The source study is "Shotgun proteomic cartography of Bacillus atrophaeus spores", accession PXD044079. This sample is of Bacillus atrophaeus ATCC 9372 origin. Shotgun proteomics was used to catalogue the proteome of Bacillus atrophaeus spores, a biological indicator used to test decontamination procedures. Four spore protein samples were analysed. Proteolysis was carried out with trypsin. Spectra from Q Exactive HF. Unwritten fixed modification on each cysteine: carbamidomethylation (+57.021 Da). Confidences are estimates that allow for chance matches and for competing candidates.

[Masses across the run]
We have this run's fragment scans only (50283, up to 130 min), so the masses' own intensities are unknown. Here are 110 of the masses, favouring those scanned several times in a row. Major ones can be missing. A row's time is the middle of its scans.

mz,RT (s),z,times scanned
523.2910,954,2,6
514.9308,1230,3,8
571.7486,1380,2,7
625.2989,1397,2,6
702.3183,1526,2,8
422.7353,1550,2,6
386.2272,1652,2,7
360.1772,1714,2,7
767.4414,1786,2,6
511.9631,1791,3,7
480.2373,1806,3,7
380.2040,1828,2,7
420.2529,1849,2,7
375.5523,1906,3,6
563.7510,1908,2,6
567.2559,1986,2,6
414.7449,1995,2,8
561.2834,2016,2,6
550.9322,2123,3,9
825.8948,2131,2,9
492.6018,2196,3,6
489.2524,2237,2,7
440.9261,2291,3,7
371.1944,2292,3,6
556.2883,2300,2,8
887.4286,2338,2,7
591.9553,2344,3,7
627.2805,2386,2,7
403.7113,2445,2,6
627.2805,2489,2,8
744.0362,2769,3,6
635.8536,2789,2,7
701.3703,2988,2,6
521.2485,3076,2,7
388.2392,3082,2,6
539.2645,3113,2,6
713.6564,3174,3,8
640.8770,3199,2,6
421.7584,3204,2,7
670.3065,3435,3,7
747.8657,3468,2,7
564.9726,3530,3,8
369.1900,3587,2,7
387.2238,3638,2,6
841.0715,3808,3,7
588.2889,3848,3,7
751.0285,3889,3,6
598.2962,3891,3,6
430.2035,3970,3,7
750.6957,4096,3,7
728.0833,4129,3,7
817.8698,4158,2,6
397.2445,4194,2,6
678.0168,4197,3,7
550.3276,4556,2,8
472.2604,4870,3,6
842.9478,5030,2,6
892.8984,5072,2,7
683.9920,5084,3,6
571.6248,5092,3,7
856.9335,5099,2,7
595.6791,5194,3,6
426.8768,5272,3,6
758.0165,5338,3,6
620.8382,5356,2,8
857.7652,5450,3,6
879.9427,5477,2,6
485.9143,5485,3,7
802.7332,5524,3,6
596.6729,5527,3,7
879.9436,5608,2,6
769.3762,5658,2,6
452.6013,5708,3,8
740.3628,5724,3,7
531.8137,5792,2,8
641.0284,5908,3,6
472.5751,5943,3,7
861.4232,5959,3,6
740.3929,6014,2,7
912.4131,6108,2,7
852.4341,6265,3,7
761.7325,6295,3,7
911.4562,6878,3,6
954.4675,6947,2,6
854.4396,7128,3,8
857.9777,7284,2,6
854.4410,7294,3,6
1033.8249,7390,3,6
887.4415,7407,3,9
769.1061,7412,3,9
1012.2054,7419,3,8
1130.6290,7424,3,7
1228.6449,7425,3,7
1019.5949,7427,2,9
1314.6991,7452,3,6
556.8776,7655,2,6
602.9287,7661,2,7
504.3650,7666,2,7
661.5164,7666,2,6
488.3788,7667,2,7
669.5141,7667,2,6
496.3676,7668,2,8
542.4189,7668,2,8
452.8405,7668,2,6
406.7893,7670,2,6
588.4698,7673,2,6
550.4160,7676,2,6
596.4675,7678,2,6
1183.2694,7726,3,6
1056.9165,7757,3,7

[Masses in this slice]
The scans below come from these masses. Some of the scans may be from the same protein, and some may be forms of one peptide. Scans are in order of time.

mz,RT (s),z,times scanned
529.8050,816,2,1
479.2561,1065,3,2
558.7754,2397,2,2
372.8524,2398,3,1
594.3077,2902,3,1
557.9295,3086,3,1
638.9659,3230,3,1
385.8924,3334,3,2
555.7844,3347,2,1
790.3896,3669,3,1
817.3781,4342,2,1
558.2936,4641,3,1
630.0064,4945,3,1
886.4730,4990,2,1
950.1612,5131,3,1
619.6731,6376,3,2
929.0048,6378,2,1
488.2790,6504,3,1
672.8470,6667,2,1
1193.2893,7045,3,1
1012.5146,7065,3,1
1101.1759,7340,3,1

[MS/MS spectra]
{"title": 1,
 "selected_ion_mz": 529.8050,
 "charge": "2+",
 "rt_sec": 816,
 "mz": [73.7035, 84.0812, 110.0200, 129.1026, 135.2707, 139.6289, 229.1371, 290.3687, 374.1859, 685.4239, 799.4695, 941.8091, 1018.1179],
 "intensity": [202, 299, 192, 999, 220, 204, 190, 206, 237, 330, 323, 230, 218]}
Ions assigned: y1-H2O+ at 129.1026, y6+ at 685.4239, y7+ at 799.4695, immonium K-NH3 at 84.0812, b3+ at 374.1859
Assignment: MKNPEAIKK
Certainty: probable, 90%
Source protein: DNA ligase (ATP) (ligD, A0ABM5LVD2)

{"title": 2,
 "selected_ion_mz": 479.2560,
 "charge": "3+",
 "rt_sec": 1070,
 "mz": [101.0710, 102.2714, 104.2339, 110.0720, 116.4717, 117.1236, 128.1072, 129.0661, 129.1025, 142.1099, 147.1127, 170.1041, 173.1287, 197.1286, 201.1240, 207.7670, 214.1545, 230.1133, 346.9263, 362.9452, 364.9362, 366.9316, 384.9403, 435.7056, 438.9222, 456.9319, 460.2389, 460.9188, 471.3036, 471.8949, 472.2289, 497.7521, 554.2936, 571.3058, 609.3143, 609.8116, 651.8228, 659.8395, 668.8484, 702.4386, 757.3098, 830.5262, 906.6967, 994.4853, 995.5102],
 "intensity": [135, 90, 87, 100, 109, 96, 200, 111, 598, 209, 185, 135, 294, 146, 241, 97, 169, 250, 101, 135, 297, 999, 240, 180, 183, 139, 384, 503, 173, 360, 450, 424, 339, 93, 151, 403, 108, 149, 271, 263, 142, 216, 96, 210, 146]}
Ions assigned: y1-H2O+ at 129.1025, y9++ at 497.7521, y11-NH3++ at 609.8116, y4+ at 460.2389, y10++ at 554.2936, a2+ at 173.1287, y12++ at 668.8484, b2+ at 201.1240, y9+ at 994.4853, y1+ at 147.1127, y11-H2O++ at 609.3143, y12-H2O++ at 659.8395, immonium Q at 101.0710, immonium H at 110.0720, y5-NH3+ at 571.3058
Assignment: VTQIGPDHKPSEK
Certainty: secure, 99%
Source protein: acetyl-CoA C-acyltransferase (BATR1942_14335, A0ABM5M0X5)

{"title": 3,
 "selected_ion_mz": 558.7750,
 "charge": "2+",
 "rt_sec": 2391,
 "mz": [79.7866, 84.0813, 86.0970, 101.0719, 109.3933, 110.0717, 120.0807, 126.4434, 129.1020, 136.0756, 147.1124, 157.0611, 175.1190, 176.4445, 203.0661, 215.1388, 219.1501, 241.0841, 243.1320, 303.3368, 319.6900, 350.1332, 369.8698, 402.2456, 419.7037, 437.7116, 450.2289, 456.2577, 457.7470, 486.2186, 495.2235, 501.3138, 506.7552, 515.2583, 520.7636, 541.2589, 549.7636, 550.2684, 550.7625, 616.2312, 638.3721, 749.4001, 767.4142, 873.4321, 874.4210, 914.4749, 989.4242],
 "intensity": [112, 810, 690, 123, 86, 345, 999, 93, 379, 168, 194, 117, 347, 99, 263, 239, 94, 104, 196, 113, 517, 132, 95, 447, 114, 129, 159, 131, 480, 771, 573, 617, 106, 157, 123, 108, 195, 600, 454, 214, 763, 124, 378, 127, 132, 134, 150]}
Ions assigned: immonium F at 120.0807, y5+ at 638.3721, y4+ at 501.3138, y5++ at 319.6900, y7++ at 457.7470, y3+ at 402.2456, y6+ at 767.4142, y1+ at 175.1190, immonium H at 110.0717, b2+ at 203.0661, b5+ at 616.2312, prec-H2O++ at 549.7636, y8++ at 515.2583, y7+ at 914.4749, b3+ at 350.1332, y6-H2O+ at 749.4001, immonium Q at 101.0719
Assignment: SDFEHVQVR
Certainty: secure, 99%
Source protein: DNA ligase (ATP) (ligD, A0ABM5LVD2)

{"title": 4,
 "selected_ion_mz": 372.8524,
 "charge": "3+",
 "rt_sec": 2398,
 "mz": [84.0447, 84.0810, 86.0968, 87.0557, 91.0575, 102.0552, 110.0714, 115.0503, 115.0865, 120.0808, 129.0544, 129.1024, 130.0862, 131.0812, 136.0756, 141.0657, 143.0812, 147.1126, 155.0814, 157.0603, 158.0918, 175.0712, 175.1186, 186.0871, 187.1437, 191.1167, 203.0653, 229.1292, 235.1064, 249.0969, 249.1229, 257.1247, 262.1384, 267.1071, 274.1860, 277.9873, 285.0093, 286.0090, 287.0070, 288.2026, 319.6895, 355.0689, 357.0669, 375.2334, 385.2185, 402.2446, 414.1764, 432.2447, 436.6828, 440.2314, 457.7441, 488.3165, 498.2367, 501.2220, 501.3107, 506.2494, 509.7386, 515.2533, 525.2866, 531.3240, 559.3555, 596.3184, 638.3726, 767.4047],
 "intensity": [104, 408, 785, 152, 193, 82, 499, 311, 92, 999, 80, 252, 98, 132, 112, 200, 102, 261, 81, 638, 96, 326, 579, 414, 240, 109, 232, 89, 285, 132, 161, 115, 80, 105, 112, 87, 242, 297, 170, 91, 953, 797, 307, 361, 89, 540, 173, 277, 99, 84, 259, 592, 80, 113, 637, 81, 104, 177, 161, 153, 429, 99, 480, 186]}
Same neutral mass as scan 3, at another charge and at about the same time. Recurring here: scan 3's y1+, y3+, y4+, y5+, y5++, y6+, y7++ and y8++.
Ions assigned: immonium F at 120.0808, y5++ at 319.6895, y4+ at 501.3107, y1+ at 175.1186, y3+ at 402.2446, immonium H at 110.0714, y5+ at 638.3726, a2+ at 175.0712, y7++ at 457.7441, b2+ at 203.0653, y6+ at 767.4047, y8++ at 515.2533, internal FEH at 414.1764, y2+ at 274.1860, immonium E-H2O at 84.0447, y1-NH3+ at 158.0918, y3-NH3+ at 385.2185, immonium E at 102.0552, y8-H2O++ at 506.2494
Assignment: SDFEHVQVR
Certainty: secure, 99%
Source protein: DNA ligase (ATP) (ligD, A0ABM5LVD2)
Probable co-eluting peptide: GGAALSIR, charge 2, m/z 372.72; its peaks: b2+ at 115.0503, b3+ at 186.0871, b4+ at 257.1247, y2+ at 288.2026, y3+ at 375.2334, y4+ at 488.3165, y5+ at 559.3555

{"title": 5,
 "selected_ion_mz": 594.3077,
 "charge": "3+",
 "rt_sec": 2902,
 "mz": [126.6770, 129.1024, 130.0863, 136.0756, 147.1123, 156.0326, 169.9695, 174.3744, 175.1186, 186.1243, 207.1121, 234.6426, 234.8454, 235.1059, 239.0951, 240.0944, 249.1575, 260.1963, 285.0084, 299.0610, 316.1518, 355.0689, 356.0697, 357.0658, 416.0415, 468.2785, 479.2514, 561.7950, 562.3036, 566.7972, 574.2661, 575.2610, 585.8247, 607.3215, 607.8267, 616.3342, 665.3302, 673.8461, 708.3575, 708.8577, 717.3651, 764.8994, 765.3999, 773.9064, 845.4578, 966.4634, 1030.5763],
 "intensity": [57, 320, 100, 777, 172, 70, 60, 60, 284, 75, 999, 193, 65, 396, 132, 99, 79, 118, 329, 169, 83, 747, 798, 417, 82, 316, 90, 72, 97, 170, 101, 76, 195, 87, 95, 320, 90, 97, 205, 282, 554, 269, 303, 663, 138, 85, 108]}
Ions assigned: a2+ at 207.1121, immonium Y at 136.0756, y13++ at 773.9064, y12++ at 717.3651, b2+ at 235.1059, y10++ at 616.3342, y3+ at 468.2785, y13-NH3++ at 765.3999, y1+ at 175.1186, y12-NH3++ at 708.8577, y13-H2O++ at 764.8994, y12-H2O++ at 708.3575, y3++ at 234.6426, y9++ at 566.7972, y11++ at 673.8461, y10-NH3++ at 607.8267, y11-NH3++ at 665.3302, internal LSD at 316.1518
Assignment: AYLSDVHAEVIDHRR
Certainty: secure, 99%
Source protein: Phosphatase (BATR1942_03195, A0ABN3Z705)

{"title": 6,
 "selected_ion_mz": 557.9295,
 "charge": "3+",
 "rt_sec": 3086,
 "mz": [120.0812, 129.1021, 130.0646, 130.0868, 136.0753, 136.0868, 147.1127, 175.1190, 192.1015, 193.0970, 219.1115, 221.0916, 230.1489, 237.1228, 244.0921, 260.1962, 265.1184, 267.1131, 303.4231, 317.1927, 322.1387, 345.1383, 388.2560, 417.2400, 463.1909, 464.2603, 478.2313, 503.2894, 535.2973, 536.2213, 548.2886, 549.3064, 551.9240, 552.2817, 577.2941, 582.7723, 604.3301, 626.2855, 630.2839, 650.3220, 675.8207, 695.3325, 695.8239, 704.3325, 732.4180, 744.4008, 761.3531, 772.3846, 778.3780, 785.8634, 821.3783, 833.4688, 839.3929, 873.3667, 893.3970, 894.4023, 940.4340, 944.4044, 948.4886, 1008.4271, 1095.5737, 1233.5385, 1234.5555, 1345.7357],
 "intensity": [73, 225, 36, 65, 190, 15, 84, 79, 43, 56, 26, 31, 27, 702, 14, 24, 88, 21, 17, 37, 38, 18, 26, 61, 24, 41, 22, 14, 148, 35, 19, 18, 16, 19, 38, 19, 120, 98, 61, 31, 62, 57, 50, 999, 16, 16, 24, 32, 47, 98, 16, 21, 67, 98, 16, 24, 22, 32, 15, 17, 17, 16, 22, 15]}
Ions assigned: y13++ at 704.3325, a2+ at 237.1228, immonium Y at 136.0753, y5+ at 535.2973, y14++ at 785.8634, y11++ at 626.2855, b2+ at 265.1184, y1+ at 175.1190, immonium F at 120.0812, y12++ at 675.8207, y13-H2O++ at 695.3325, internal YG-CO at 193.0970, y13-NH3++ at 695.8239, y7+ at 778.3780, y4+ at 464.2603, b3+ at 322.1387, y3+ at 317.1927, internal YG at 221.0916, y6+ at 650.3220, internal AF at 219.1115, b7-H2O+ at 761.3531, b8+ at 894.4023, y11-NH3+ at 1234.5555, y10++ at 582.7723, y9+ at 1008.4271, y8+ at 893.3970, prec-H2O+++ at 551.9240, internal DQ at 244.0921
Assignment: TYGVSRDDQDAFAAR
Certainty: secure, 99%
Source protein: acetyl-CoA C-acyltransferase (BATR1942_14335, A0ABM5M0X5)
Probable co-eluting peptide: KGYEVFDTKTDGAIK, charge 3, m/z 557.96; its peaks: y1+ at 147.1127, y2+ at 260.1962, y4+ at 388.2560, b4+ at 478.2313, b5+ at 577.2941, y6+ at 604.3301, y7+ at 732.4180, y8+ at 833.4688, b7+ at 839.3929, b8+ at 940.4340

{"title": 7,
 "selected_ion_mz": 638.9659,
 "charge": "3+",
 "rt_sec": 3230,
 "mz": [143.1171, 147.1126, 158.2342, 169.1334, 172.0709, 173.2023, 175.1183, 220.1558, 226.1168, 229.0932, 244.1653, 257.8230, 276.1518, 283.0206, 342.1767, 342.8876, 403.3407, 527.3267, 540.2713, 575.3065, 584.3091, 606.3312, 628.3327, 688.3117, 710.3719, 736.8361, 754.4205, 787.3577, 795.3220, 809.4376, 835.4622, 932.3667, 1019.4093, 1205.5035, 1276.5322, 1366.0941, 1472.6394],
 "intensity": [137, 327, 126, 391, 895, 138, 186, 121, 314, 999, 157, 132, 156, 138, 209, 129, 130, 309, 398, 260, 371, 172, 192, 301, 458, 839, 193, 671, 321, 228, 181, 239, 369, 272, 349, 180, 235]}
Ions assigned: b3+ at 229.0932, b2+ at 172.0709, y14++ at 736.8361, y15++ at 787.3577, b8+ at 710.3719, b6+ at 540.2713, y9+ at 1019.4093, y12+ at 1276.5322, y1+ at 147.1126, y7+ at 795.3220, y13++ at 688.3117, y11+ at 1205.5035, y8+ at 932.3667, y14+ at 1472.6394, b4+ at 342.1767, y2+ at 276.1518
Assignment: NGGITPVASVSHGMSDEEK
Certainty: secure, 99%
Source protein: DNA ligase (ATP) (ligD, A0ABM5LVD2)

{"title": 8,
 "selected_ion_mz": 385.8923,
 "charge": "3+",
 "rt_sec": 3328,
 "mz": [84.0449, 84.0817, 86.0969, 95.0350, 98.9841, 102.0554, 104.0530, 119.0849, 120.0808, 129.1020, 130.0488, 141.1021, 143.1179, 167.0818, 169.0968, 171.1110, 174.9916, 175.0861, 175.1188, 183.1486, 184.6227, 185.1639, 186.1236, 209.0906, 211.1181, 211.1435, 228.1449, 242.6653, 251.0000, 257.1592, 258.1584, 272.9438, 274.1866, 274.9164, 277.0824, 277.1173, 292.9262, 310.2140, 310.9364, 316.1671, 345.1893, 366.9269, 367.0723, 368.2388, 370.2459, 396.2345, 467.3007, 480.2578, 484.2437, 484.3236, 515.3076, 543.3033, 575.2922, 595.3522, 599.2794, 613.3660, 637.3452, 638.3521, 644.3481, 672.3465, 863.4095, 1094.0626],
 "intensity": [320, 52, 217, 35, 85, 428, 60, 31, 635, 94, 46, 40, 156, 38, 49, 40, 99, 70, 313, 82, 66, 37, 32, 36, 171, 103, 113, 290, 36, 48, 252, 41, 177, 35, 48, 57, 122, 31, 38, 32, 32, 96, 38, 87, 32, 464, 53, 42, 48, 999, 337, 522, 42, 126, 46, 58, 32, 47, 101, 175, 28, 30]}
Ions assigned: y4+ at 484.3236, immonium F at 120.0808, b5+ at 543.3033, b4+ at 396.2345, immonium E at 102.0554, a5+ at 515.3076, immonium E-H2O at 84.0449, y1+ at 175.1188, y4++ at 242.6653, immonium L/I at 86.0969, y2+ at 274.1866, b6+ at 672.3465, b2-NH3+ at 211.1181, y5-H2O+ at 595.3522, b2+ at 228.1449, internal PL at 211.1435, a6+ at 644.3481, a4+ at 368.2388, internal PL-CO at 183.1486, y5+ at 613.3660, internal FE at 277.1173, y4-NH3+ at 467.3007, internal PA at 169.0968, y2-NH3+ at 257.1592, internal PA-CO at 141.1021, y3-NH3+ at 370.2459, internal PAF at 316.1671, internal PLV at 310.2140
Assignment: ARPAFEPLVR
Certainty: secure, 99%
Source protein: Phospholipid phosphatase (BATR1942_08530, A0ABM5LY74)

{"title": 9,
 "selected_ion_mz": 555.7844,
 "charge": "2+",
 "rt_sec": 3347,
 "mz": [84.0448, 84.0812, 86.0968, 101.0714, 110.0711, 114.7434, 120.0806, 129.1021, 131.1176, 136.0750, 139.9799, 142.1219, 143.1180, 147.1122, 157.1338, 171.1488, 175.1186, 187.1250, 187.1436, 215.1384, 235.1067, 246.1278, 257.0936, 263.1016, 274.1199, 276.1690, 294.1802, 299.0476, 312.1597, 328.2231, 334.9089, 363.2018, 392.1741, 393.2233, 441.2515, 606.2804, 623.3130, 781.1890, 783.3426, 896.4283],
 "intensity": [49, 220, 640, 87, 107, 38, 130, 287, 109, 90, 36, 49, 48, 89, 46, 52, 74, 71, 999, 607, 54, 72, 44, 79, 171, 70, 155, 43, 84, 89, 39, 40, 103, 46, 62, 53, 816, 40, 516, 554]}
Ions assigned: a2+ at 187.1436, y5+ at 623.3130, immonium L/I at 86.0968, b2+ at 215.1384, y7+ at 896.4283, y6+ at 783.3426, internal IC at 274.1199, y6++ at 392.1741, immonium Y at 136.0750, b3+ at 328.2231, y5++ at 312.1597, y1+ at 175.1186, internal IC-CO at 246.1278, y2+ at 276.1690, y5-NH3+ at 606.2804, y3+ at 363.2018
Assignment: TIICPYSTR
Certainty: secure, 99%
Source protein: DNA ligase (ATP) (ligD, A0ABM5LVD2)

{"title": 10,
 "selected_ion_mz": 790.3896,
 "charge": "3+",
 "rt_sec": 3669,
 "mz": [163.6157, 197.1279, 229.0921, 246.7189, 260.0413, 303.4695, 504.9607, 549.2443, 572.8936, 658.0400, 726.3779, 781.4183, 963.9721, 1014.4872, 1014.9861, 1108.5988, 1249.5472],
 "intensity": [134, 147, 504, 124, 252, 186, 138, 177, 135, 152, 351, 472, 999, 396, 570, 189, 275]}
Against scan 7, the neutral mass is about 454.27 Da heavier. Shared peaks include that scan's b3+. Moved by the same mass, divided by the ion's charge: that scan's y14++ to 963.9721 (y18++ here), y15++ to 1014.4872 (y19++ here).
Ions assigned: y18++ at 963.9721, y19++ M+1 at 1014.9861, b3+ at 229.0921, y19++ at 1014.4872
Assignment: NGGITPVASVSHGMSDEEKNAIR
Certainty: uncertain, 60%
Source protein: DNA ligase (ATP) (ligD, A0ABM5LVD2), if the peptide is right

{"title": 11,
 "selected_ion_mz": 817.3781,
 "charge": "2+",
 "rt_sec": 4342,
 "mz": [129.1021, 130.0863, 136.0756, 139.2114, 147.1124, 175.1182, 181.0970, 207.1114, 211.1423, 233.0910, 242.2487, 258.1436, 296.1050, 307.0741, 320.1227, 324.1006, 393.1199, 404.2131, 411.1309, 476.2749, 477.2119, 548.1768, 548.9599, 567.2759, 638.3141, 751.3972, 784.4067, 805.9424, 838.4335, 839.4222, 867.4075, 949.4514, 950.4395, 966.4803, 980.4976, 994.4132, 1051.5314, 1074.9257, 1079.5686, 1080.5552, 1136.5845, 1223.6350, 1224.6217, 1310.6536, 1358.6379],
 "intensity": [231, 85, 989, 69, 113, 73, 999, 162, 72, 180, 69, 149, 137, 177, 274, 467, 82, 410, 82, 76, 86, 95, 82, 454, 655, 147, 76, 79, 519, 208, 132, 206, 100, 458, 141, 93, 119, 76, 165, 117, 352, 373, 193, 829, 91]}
Ions assigned: immonium Y at 136.0756, y13+ at 1310.6536, y6+ at 638.3141, y8+ at 838.4335, b2+ at 324.1006, y9+ at 966.4803, y5+ at 567.2759, y4+ at 404.2131, y12+ at 1223.6350, y11+ at 1136.5845, y1-H2O+ at 129.1021, y9-NH3+ at 949.4514, y10+ at 1079.5686, y2-H2O+ at 258.1436, y7+ at 751.3972, a2+ at 296.1050, y1+ at 147.1124, y1-NH3+ at 130.0863, b3+ at 411.1309, b3-H2O+ at 393.1199
Assignment: YCSSGLQSIAYGAEK
Certainty: secure, 99%
Source protein: acetyl-CoA C-acyltransferase (BATR1942_14335, A0ABM5M0X5)

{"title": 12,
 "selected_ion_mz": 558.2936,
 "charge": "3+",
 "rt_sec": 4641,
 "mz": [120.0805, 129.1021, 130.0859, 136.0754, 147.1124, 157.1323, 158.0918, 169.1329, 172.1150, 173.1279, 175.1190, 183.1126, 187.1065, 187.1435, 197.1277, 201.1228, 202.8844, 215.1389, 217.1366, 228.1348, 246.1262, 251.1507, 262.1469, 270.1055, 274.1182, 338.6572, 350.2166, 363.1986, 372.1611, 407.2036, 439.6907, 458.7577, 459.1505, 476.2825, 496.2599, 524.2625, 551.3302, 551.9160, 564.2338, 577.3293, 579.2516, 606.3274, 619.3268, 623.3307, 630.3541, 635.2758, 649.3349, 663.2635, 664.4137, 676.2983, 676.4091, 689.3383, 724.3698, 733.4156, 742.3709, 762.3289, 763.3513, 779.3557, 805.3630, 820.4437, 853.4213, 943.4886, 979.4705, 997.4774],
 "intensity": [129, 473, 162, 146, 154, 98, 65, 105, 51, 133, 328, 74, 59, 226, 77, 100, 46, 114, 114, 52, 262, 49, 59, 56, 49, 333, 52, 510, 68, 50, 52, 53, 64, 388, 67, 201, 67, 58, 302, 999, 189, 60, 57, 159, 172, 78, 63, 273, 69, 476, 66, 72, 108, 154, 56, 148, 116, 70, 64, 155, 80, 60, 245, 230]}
Ions assigned: y5+ at 577.3293, y3+ at 363.1986, y4+ at 476.2825, y1+ at 175.1190, a2+ at 246.1262, b9-H2O+ at 979.4705, b9+ at 997.4774, internal TL-CO at 187.1435, b4+ at 524.2625, b5+ at 623.3307, y8+ at 820.4437, y7+ at 733.4156, internal VT-CO at 173.1279, internal TL at 215.1389, b6+ at 724.3698, internal VT at 201.1228, b7+ at 853.4213, internal TL-H2O at 197.1277, internal VT-H2O at 183.1126, y6+ at 676.4091, y1-NH3+ at 158.0918, y2+ at 262.1469, internal LHV at 350.2166, b2+ at 274.1182, internal LH at 251.1507
Assignment: CILHVTESGVTLTSR
Certainty: secure, 99%
Source protein: DNA ligase (ATP) (ligD, A0ABM5LVD2)

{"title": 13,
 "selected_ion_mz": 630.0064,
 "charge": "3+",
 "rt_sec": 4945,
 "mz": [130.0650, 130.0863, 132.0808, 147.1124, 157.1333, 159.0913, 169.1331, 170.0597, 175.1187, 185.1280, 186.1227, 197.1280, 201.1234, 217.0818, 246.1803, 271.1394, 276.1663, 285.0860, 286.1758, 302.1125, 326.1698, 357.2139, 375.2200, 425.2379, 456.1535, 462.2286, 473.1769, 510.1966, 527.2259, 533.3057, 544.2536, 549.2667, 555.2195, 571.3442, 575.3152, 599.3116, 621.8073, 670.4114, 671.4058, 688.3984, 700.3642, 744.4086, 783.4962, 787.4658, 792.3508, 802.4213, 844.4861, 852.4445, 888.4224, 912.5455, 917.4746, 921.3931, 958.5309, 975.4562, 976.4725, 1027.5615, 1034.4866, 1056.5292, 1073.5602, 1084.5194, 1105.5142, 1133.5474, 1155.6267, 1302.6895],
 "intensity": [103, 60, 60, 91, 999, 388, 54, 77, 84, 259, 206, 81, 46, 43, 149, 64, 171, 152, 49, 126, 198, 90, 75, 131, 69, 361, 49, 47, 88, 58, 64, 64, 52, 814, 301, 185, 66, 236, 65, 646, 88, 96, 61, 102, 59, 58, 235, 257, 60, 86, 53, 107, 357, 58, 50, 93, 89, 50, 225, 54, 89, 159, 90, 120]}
Ions assigned: a2+ at 157.1333, y5+ at 571.3442, b2+ at 185.1280, y15++ at 852.4445, y6+ at 670.4114, internal PVE at 326.1698, y2+ at 246.1803, internal VPVE at 425.2379, y11+ at 1302.6895, y13++ at 744.4086, y9+ at 1027.5615, y1+ at 147.1124, y3-H2O+ at 357.2139, y10+ at 1155.6267, b10+ at 1105.5142, y8+ at 912.5455, y3+ at 375.2200, b10-H2O++ at 544.2536, y7+ at 783.4962, y1-NH3+ at 130.0863, b9+ at 976.4725, y5++ at 286.1758
Assignment: AISEGKFQDEIVPVEVK
Certainty: secure, 99%
Source protein: acetyl-CoA C-acyltransferase (BATR1942_14335, A0ABM5M0X5)
Probable co-eluting peptide: WDNGVLIGETR, charge 2, m/z 630.32; its peaks: y1+ at 175.1187, y2+ at 276.1663, b2+ at 302.1125, y4+ at 462.2286, b4+ at 473.1769, y5+ at 575.3152, y6+ at 688.3984, y7+ at 787.4658, y8+ at 844.4861, y9+ at 958.5309, y10+ at 1073.5602

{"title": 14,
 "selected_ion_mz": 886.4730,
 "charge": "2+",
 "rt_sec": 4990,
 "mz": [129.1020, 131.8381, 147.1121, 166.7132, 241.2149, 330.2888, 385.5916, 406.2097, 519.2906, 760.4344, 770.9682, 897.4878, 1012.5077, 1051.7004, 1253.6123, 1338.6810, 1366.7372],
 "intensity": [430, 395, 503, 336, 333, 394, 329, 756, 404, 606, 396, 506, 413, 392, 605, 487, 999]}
Ions assigned: b14+ at 1366.7372, y3+ at 406.2097, y7+ at 760.4344, b9+ at 897.4878, y1+ at 147.1121, y1-H2O+ at 129.1020, b10+ at 1012.5077, y4+ at 519.2906
Assignment: GSLATVRPDDLGAICVK
Certainty: probable, 90%
Source protein: acetyl-CoA C-acyltransferase (BATR1942_14335, A0ABM5M0X5)

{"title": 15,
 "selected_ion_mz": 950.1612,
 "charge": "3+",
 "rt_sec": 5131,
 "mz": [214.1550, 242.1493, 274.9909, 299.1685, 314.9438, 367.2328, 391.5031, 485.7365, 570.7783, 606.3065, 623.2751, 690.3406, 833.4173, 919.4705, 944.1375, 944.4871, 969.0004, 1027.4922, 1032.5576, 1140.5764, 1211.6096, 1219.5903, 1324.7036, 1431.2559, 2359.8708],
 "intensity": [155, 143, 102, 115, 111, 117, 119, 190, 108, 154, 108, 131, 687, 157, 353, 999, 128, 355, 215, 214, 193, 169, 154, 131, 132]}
Ions assigned: prec-NH3+++ at 944.4871, y8+ at 833.4173, y10+ at 1027.4922, prec-H2O+++ at 944.1375, y21++ at 1032.5576, y11+ at 1140.5764, y12+ at 1211.6096, y9++ at 485.7365, a2+ at 214.1550, y12++ at 606.3065, y13+ at 1324.7036, b2+ at 242.1493, b13-NH3++ at 690.3406, b3+ at 299.1685, y6+ at 623.2751
Assignment: QLGIDEEKVNVNGGAIALGHPLGCTGTK
Certainty: probable, 90%
Source protein: acetyl-CoA C-acyltransferase (BATR1942_14335, A0ABM5M0X5)

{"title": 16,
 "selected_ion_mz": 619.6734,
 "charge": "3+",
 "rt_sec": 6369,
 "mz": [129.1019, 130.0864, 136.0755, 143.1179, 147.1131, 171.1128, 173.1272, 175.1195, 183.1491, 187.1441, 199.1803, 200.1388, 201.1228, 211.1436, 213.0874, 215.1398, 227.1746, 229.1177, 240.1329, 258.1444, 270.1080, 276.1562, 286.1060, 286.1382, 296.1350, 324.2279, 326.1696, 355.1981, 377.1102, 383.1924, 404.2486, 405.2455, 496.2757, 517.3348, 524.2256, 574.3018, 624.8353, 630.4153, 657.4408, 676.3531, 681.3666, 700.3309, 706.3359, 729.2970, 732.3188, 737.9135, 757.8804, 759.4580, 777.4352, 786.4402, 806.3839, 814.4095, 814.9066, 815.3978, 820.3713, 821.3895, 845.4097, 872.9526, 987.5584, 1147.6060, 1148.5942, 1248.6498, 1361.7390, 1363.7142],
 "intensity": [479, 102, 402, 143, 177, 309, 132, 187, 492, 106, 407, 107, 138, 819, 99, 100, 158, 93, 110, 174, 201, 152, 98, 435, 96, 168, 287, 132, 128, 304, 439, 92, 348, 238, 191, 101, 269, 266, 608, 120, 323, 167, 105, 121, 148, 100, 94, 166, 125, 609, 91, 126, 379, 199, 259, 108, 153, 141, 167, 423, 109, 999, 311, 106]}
Ions assigned: y10+ at 1248.6498, internal PL at 211.1436, y13++ at 786.4402, internal PL-CO at 183.1491, y1-H2O+ at 129.1019, y3+ at 404.2486, b3+ at 286.1382, y9+ at 1147.6060, internal LI-CO at 199.1803, b5+ at 496.2757, y11++ at 681.3666, y11+ at 1361.7390, b2+ at 171.1128, b4+ at 383.1924, internal DPL at 326.1696, y10++ at 624.8353, y5+ at 630.4153, y4+ at 517.3348, internal GDP at 270.1080, y1+ at 147.1131, a3+ at 258.1444, internal PLI at 324.2279, internal PLITCD at 700.3309, y8+ at 987.5584, y6+ at 759.4580, internal LI at 227.1746, y2+ at 276.1562, a2+ at 143.1179, internal DL-CO at 201.1228, a4+ at 355.1981, internal TCD at 377.1102, y13-H2O++ at 777.4352, internal IT-CO at 187.1441, y1-NH3+ at 130.0864, y9++ at 574.3018, internal IT at 215.1398, y12++ at 737.9135, internal DP at 213.0874, internal DL at 229.1177
Assignment: IGDPLITCDLELIKEK
Certainty: secure, 99%
Source protein: Phosphotransferase system enzyme IIA component (BATR1942_08975, A0ABM5LXX6)

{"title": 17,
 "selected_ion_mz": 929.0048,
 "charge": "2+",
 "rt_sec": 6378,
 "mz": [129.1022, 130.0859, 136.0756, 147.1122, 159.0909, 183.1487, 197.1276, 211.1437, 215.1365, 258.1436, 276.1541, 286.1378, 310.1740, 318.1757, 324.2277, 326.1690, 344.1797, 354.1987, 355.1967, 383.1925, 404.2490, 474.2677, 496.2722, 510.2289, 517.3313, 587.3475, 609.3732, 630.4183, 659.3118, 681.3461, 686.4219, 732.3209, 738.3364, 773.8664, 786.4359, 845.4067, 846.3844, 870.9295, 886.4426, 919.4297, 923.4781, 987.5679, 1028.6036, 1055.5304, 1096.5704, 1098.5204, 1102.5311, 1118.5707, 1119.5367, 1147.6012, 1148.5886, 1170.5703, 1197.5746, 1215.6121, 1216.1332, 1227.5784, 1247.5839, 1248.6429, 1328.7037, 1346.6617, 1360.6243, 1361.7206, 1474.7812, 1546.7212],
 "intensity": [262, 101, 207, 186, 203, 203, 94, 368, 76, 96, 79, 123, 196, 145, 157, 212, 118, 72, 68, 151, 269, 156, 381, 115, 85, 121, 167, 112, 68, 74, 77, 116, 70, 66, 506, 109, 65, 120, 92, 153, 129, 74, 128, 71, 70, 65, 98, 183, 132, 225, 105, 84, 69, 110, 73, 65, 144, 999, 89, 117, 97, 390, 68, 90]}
The same neutral mass as scan 16, at another charge and at about the same time. Recurring here: scan 16's y3+, y4+, y5+, y8+, y9+, y10+, y11+ and y13++.
Ions assigned: y10+ at 1248.6429, y13++ at 786.4359, y11+ at 1361.7206, b5+ at 496.2722, y3+ at 404.2490, y1-H2O+ at 129.1022, y9+ at 1147.6012, internal DPL at 326.1690, y1+ at 147.1122, internal PLI at 324.2277, b4+ at 383.1925, b3+ at 286.1378, y5+ at 630.4183, y1-NH3+ at 130.0859, a3+ at 258.1436, y4+ at 517.3313, y2+ at 276.1541, y8+ at 987.5679, a4+ at 355.1967, b11+ at 1227.5784
Assignment: IGDPLITCDLELIKEK
Certainty: secure, 99%
Source protein: Phosphotransferase system enzyme IIA component (BATR1942_08975, A0ABM5LXX6)
Probable co-eluting peptide: ITEIANNAGATIVIGVGGGK, charge 2, m/z 928.02; its peaks: b2+ at 215.1365, y4+ at 318.1757, b3+ at 344.1797, y6+ at 474.2677, y7+ at 587.3475, y12+ at 1028.6036

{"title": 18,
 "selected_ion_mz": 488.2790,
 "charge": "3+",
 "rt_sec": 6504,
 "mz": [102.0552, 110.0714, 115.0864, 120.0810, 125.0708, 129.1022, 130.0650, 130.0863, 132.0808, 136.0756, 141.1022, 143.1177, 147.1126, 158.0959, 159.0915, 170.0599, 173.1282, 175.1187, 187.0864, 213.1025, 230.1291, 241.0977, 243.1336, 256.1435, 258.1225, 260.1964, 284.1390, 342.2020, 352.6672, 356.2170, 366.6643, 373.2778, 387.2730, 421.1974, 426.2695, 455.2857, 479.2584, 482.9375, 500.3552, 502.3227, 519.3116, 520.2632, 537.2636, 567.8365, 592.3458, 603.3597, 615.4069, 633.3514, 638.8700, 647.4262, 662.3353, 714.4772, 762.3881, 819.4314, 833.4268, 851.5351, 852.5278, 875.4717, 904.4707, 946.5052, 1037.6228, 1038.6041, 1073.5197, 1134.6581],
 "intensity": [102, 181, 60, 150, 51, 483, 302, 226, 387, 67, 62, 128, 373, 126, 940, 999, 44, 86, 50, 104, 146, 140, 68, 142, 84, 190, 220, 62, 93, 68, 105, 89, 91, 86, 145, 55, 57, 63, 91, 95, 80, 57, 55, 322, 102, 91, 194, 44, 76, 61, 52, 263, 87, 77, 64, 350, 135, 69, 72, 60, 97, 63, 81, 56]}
Ions assigned: immonium W at 159.0915, y1-H2O+ at 129.1022, y1+ at 147.1126, y7+ at 851.5351, y9++ at 567.8365, y6+ at 714.4772, y1-NH3+ at 130.0863, internal PW at 284.1390, y5+ at 615.4069, y2+ at 260.1964, immonium H at 110.0714, a2+ at 230.1291, y7++ at 426.2695, internal PW-CO at 256.1435, immonium E at 102.0552, y8+ at 1037.6228, y4+ at 502.3227, y10++ at 603.3597, y3+ at 373.2778, internal PWHVIE at 762.3881, internal PWH at 421.1974, b2+ at 258.1225, y8++ at 519.3116, y11++ at 638.8700, internal IEI at 356.2170, internal IE at 243.1336, internal VIE at 342.2020, internal HVIE at 479.2584, internal PWHV at 520.2632, y9+ at 1134.6581, internal VIEI at 455.2857, internal PWHVI at 633.3514
Assignment: WAAPWHVIEIIK
Certainty: secure, 99%
Source protein: Phosphatase (BATR1942_03195, A0ABN3Z705)

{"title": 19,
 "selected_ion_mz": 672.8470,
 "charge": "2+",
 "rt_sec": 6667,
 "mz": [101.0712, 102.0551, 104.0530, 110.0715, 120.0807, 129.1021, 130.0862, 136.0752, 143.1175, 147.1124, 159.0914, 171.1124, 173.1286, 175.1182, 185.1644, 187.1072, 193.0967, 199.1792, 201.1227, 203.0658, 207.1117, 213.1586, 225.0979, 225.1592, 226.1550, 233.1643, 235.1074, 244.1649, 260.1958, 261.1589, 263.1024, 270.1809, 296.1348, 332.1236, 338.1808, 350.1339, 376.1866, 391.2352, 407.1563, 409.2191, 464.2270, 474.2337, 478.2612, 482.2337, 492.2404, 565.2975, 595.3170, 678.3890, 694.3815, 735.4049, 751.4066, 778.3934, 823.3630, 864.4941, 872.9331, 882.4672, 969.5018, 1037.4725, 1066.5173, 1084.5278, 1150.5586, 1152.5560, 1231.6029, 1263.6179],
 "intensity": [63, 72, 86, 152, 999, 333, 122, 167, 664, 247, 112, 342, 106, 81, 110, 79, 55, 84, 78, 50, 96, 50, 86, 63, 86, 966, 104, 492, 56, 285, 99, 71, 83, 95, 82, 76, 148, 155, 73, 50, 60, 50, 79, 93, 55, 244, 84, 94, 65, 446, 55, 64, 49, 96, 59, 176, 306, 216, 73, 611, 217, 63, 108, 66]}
Ions assigned: immonium F at 120.0807, a2+ at 233.1643, y10+ at 1084.5278, y2+ at 244.1649, y7+ at 735.4049, y1-H2O+ at 129.1021, y9+ at 969.5018, b2+ at 261.1589, y1+ at 147.1124, y5+ at 565.2975, y8+ at 882.4672, y3+ at 391.2352, b3+ at 376.1866, y1-NH3+ at 130.0862, y11+ at 1231.6029, internal IS-CO at 173.1286, internal SF at 235.1074, internal FD at 263.1024, internal SF-CO at 207.1117, internal FDS-H2O at 332.1236, y6+ at 678.3890, y2-H2O+ at 226.1550, y4+ at 478.2612, internal IS at 201.1227, internal FDS at 350.1339, internal DSFG at 407.1563, y10-H2O+ at 1066.5173, internal DS at 203.0658
Assignment: LFDSFGISSFPK
Certainty: secure, 99%
Source protein: DNA ligase (ATP) (ligD, A0ABM5LVD2)
Probable co-eluting peptide: GIVSVASHIIGSDMQQMIK, charge 3, m/z 672.02; its peaks: b2+ at 171.1124, y2+ at 260.1958, b3+ at 270.1809, b8+ at 751.4066, y6+ at 778.3934, b9+ at 864.4941, y9+ at 1037.4725, y10+ at 1150.5586

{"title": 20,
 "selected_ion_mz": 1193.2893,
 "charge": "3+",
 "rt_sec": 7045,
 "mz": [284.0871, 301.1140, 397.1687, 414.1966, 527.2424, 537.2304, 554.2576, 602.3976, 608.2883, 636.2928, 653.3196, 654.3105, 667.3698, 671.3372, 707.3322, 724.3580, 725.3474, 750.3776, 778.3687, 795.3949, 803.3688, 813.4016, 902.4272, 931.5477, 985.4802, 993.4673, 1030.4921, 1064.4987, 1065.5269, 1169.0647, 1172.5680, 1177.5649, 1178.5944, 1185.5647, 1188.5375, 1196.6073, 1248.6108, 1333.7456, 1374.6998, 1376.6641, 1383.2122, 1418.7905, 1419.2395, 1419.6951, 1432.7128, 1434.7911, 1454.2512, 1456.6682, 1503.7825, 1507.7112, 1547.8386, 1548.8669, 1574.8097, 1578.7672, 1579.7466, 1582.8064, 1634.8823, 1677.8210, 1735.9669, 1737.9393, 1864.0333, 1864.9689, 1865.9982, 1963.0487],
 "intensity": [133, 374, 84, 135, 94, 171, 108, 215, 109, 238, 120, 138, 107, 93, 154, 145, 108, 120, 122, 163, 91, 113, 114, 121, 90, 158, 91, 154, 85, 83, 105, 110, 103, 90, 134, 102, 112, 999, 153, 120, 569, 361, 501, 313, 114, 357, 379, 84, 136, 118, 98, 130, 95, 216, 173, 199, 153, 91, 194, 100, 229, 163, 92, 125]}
Ions assigned: y12+ at 1333.7456, y24++ at 1383.2122, y26++ at 1454.2512, b3+ at 301.1140, y13+ at 1434.7911, y17+ at 1864.0333, y5+ at 602.3976, y29++ at 1582.8064, y16+ at 1735.9669, b9-H2O+ at 795.3949, y24-NH3++ at 1374.6998, y15+ at 1634.8823, b8-H2O+ at 724.3580, b7-NH3+ at 654.3105, y27++ at 1503.7825, b4+ at 414.1966, b3-NH3+ at 284.0871, y18+ at 1963.0487, y8+ at 931.5477, b7-H2O+ at 653.3196, b9+ at 813.4016, b6-H2O+ at 554.2576, b8-NH3+ at 725.3474, y12++ at 667.3698, y21++ at 1196.6073, y14+ at 1547.8386, b7+ at 671.3372, internal PLYWNE at 803.3688, b4-NH3+ at 397.1687
Assignment: GNELGTVAAPLYWNEVQTSLTPASFTIDTVVKR
Certainty: probable, 90%
Source protein: DNA ligase (ATP) (ligD, A0ABM5LVD2)

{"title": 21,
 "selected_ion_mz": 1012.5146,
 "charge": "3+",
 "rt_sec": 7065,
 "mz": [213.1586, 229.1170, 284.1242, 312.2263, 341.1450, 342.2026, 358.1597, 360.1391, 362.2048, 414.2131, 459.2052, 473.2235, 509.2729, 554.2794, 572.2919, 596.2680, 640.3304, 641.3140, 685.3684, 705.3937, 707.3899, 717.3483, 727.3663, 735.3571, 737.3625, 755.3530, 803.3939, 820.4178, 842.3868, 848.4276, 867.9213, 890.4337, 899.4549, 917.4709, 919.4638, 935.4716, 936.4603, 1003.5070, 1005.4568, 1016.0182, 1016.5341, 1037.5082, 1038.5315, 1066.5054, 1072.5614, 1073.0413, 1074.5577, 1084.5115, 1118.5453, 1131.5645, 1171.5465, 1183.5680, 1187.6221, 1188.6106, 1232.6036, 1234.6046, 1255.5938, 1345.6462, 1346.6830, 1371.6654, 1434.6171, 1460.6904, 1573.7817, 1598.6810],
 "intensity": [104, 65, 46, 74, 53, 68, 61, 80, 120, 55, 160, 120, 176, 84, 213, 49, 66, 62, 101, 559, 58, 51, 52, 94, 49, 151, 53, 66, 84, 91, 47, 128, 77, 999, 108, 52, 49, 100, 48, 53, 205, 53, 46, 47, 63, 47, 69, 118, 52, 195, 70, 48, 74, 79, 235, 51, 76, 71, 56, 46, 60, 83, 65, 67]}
Ions assigned: y8+ at 917.4709, y6+ at 705.3937, y11+ at 1232.6036, b5+ at 572.2919, y9+ at 1016.5341, y10+ at 1131.5645, y4+ at 509.2729, internal TEEV at 459.2052, y3+ at 362.2048, b4+ at 473.2235, internal VI at 213.1586, b6+ at 685.3684, b7+ at 848.4276, b5-H2O+ at 554.2794, internal TEE at 360.1391, y8-H2O+ at 899.4549, internal EVI at 342.2026, y7+ at 820.4178, internal EV at 229.1170, y14+ at 1573.7817, internal EEV at 358.1597, y7-NH3+ at 803.3939, internal PADG at 341.1450, b8+ at 935.4716, internal PAD at 284.1242
Assignment: ITEEVIYSPADGSVIDLTDVPDPVFSQK at M+1
Certainty: secure, 99%
Source protein: Phosphotransferase system enzyme IIA component (BATR1942_08975, A0ABM5LXX6)

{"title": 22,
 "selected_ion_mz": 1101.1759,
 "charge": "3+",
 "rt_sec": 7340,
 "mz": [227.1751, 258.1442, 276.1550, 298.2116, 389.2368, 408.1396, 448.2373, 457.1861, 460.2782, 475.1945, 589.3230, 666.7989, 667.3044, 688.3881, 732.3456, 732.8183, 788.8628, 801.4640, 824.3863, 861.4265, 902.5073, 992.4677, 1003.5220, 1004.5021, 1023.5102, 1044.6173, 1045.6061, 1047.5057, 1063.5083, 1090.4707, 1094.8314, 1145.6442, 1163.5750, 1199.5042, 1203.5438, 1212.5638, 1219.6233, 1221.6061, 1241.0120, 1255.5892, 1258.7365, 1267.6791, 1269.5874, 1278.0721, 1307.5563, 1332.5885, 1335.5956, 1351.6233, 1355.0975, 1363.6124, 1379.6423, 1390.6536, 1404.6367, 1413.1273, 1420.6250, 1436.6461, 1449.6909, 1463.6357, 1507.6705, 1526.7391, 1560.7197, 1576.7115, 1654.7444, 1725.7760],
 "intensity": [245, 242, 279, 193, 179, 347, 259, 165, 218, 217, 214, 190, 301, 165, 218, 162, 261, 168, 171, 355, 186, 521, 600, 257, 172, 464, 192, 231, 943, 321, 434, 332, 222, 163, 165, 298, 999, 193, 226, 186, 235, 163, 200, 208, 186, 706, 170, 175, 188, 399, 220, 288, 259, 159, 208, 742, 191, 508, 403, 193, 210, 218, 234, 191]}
Ions assigned: y10+ at 1063.5083, y14+ at 1436.6461, b12+ at 1332.5885, y9+ at 992.4677, b13+ at 1463.6357, y15+ at 1507.6705, y8+ at 861.4265, b10+ at 1090.4707, y4+ at 448.2373, b2+ at 227.1751, y16+ at 1654.7444, y13+ at 1379.6423, b14+ at 1576.7115, b3+ at 298.2116, y17+ at 1725.7760, b11+ at 1203.5438
Assignment: IIAFGDEDNDLEMLAFAGCGVAMENGIDSVK
Certainty: secure, 99%
Source protein: Phosphatase (BATR1942_03195, A0ABN3Z705)

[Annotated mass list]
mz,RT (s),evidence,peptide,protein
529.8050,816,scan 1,MKNPEAIKK,ligD
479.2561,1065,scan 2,VTQIGPDHKPSEK,acetyl-CoA C-acyltransferase (A0ABM5M0X5)
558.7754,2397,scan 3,SDFEHVQVR,ligD
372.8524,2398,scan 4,SDFEHVQVR,ligD
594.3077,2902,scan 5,AYLSDVHAEVIDHRR,Phosphatase (A0ABN3Z705)
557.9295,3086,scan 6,TYGVSRDDQDAFAAR,acetyl-CoA C-acyltransferase (A0ABM5M0X5)
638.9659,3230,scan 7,NGGITPVASVSHGMSDEEK,ligD
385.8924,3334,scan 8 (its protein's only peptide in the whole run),ARPAFEPLVR,Phospholipid phosphatase (A0ABM5LY74) (rests on one peptide)
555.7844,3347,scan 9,TIICPYSTR,ligD
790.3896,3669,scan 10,NGGITPVASVSHGMSDEEKNAIR (uncertain),"ligD, if the peptide is right"
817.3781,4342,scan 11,YCSSGLQSIAYGAEK,acetyl-CoA C-acyltransferase (A0ABM5M0X5)
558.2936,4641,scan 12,CILHVTESGVTLTSR,ligD
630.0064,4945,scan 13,AISEGKFQDEIVPVEVK,acetyl-CoA C-acyltransferase (A0ABM5M0X5)
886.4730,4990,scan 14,GSLATVRPDDLGAICVK,acetyl-CoA C-acyltransferase (A0ABM5M0X5)
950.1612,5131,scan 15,QLGIDEEKVNVNGGAIALGHPLGCTGTK,acetyl-CoA C-acyltransferase (A0ABM5M0X5)
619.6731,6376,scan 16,IGDPLITCDLELIKEK,Phosphotransferase system enzyme IIA component (A0ABM5LXX6)
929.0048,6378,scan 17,IGDPLITCDLELIKEK,Phosphotransferase system enzyme IIA component (A0ABM5LXX6)
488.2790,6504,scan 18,WAAPWHVIEIIK,Phosphatase (A0ABN3Z705)
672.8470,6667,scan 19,LFDSFGISSFPK,ligD
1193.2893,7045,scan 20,GNELGTVAAPLYWNEVQTSLTPASFTIDTVVKR,ligD
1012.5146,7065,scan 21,ITEEVIYSPADGSVIDLTDVPDPVFSQK at M+1,Phosphotransferase system enzyme IIA component (A0ABM5LXX6)
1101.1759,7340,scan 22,IIAFGDEDNDLEMLAFAGCGVAMENGIDSVK,Phosphatase (A0ABN3Z705)

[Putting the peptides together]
- Scans 1, 3, 4, 7, 9, 12, 19 and 20: 7 peptides of DNA ligase (ATP) (ligD, A0ABM5LVD2). These scans cover residues 26-40, 84-92, 95-103, 230-248, 457-468 and 535-576 of its 607 residues. Scan 10 may belong here too.
- Scans 2, 6, 11, 13, 14 and 15: 6 peptides of acetyl-CoA C-acyltransferase (BATR1942_14335, A0ABM5M0X5). These scans cover residues 20-36, 89-103, 157-171, 179-208 and 328-355 of its 391 residues.
- Scans 5, 18 and 22: 3 peptides of Phosphatase (BATR1942_03195, A0ABN3Z705). These scans cover residues 166-192 and 215-245 of its 270 residues.
- Scans 16, 17 and 21: 2 peptides of Phosphotransferase system enzyme IIA component (BATR1942_08975, A0ABM5LXX6). These scans cover residues 15-42 and 113-128 of its 168 residues.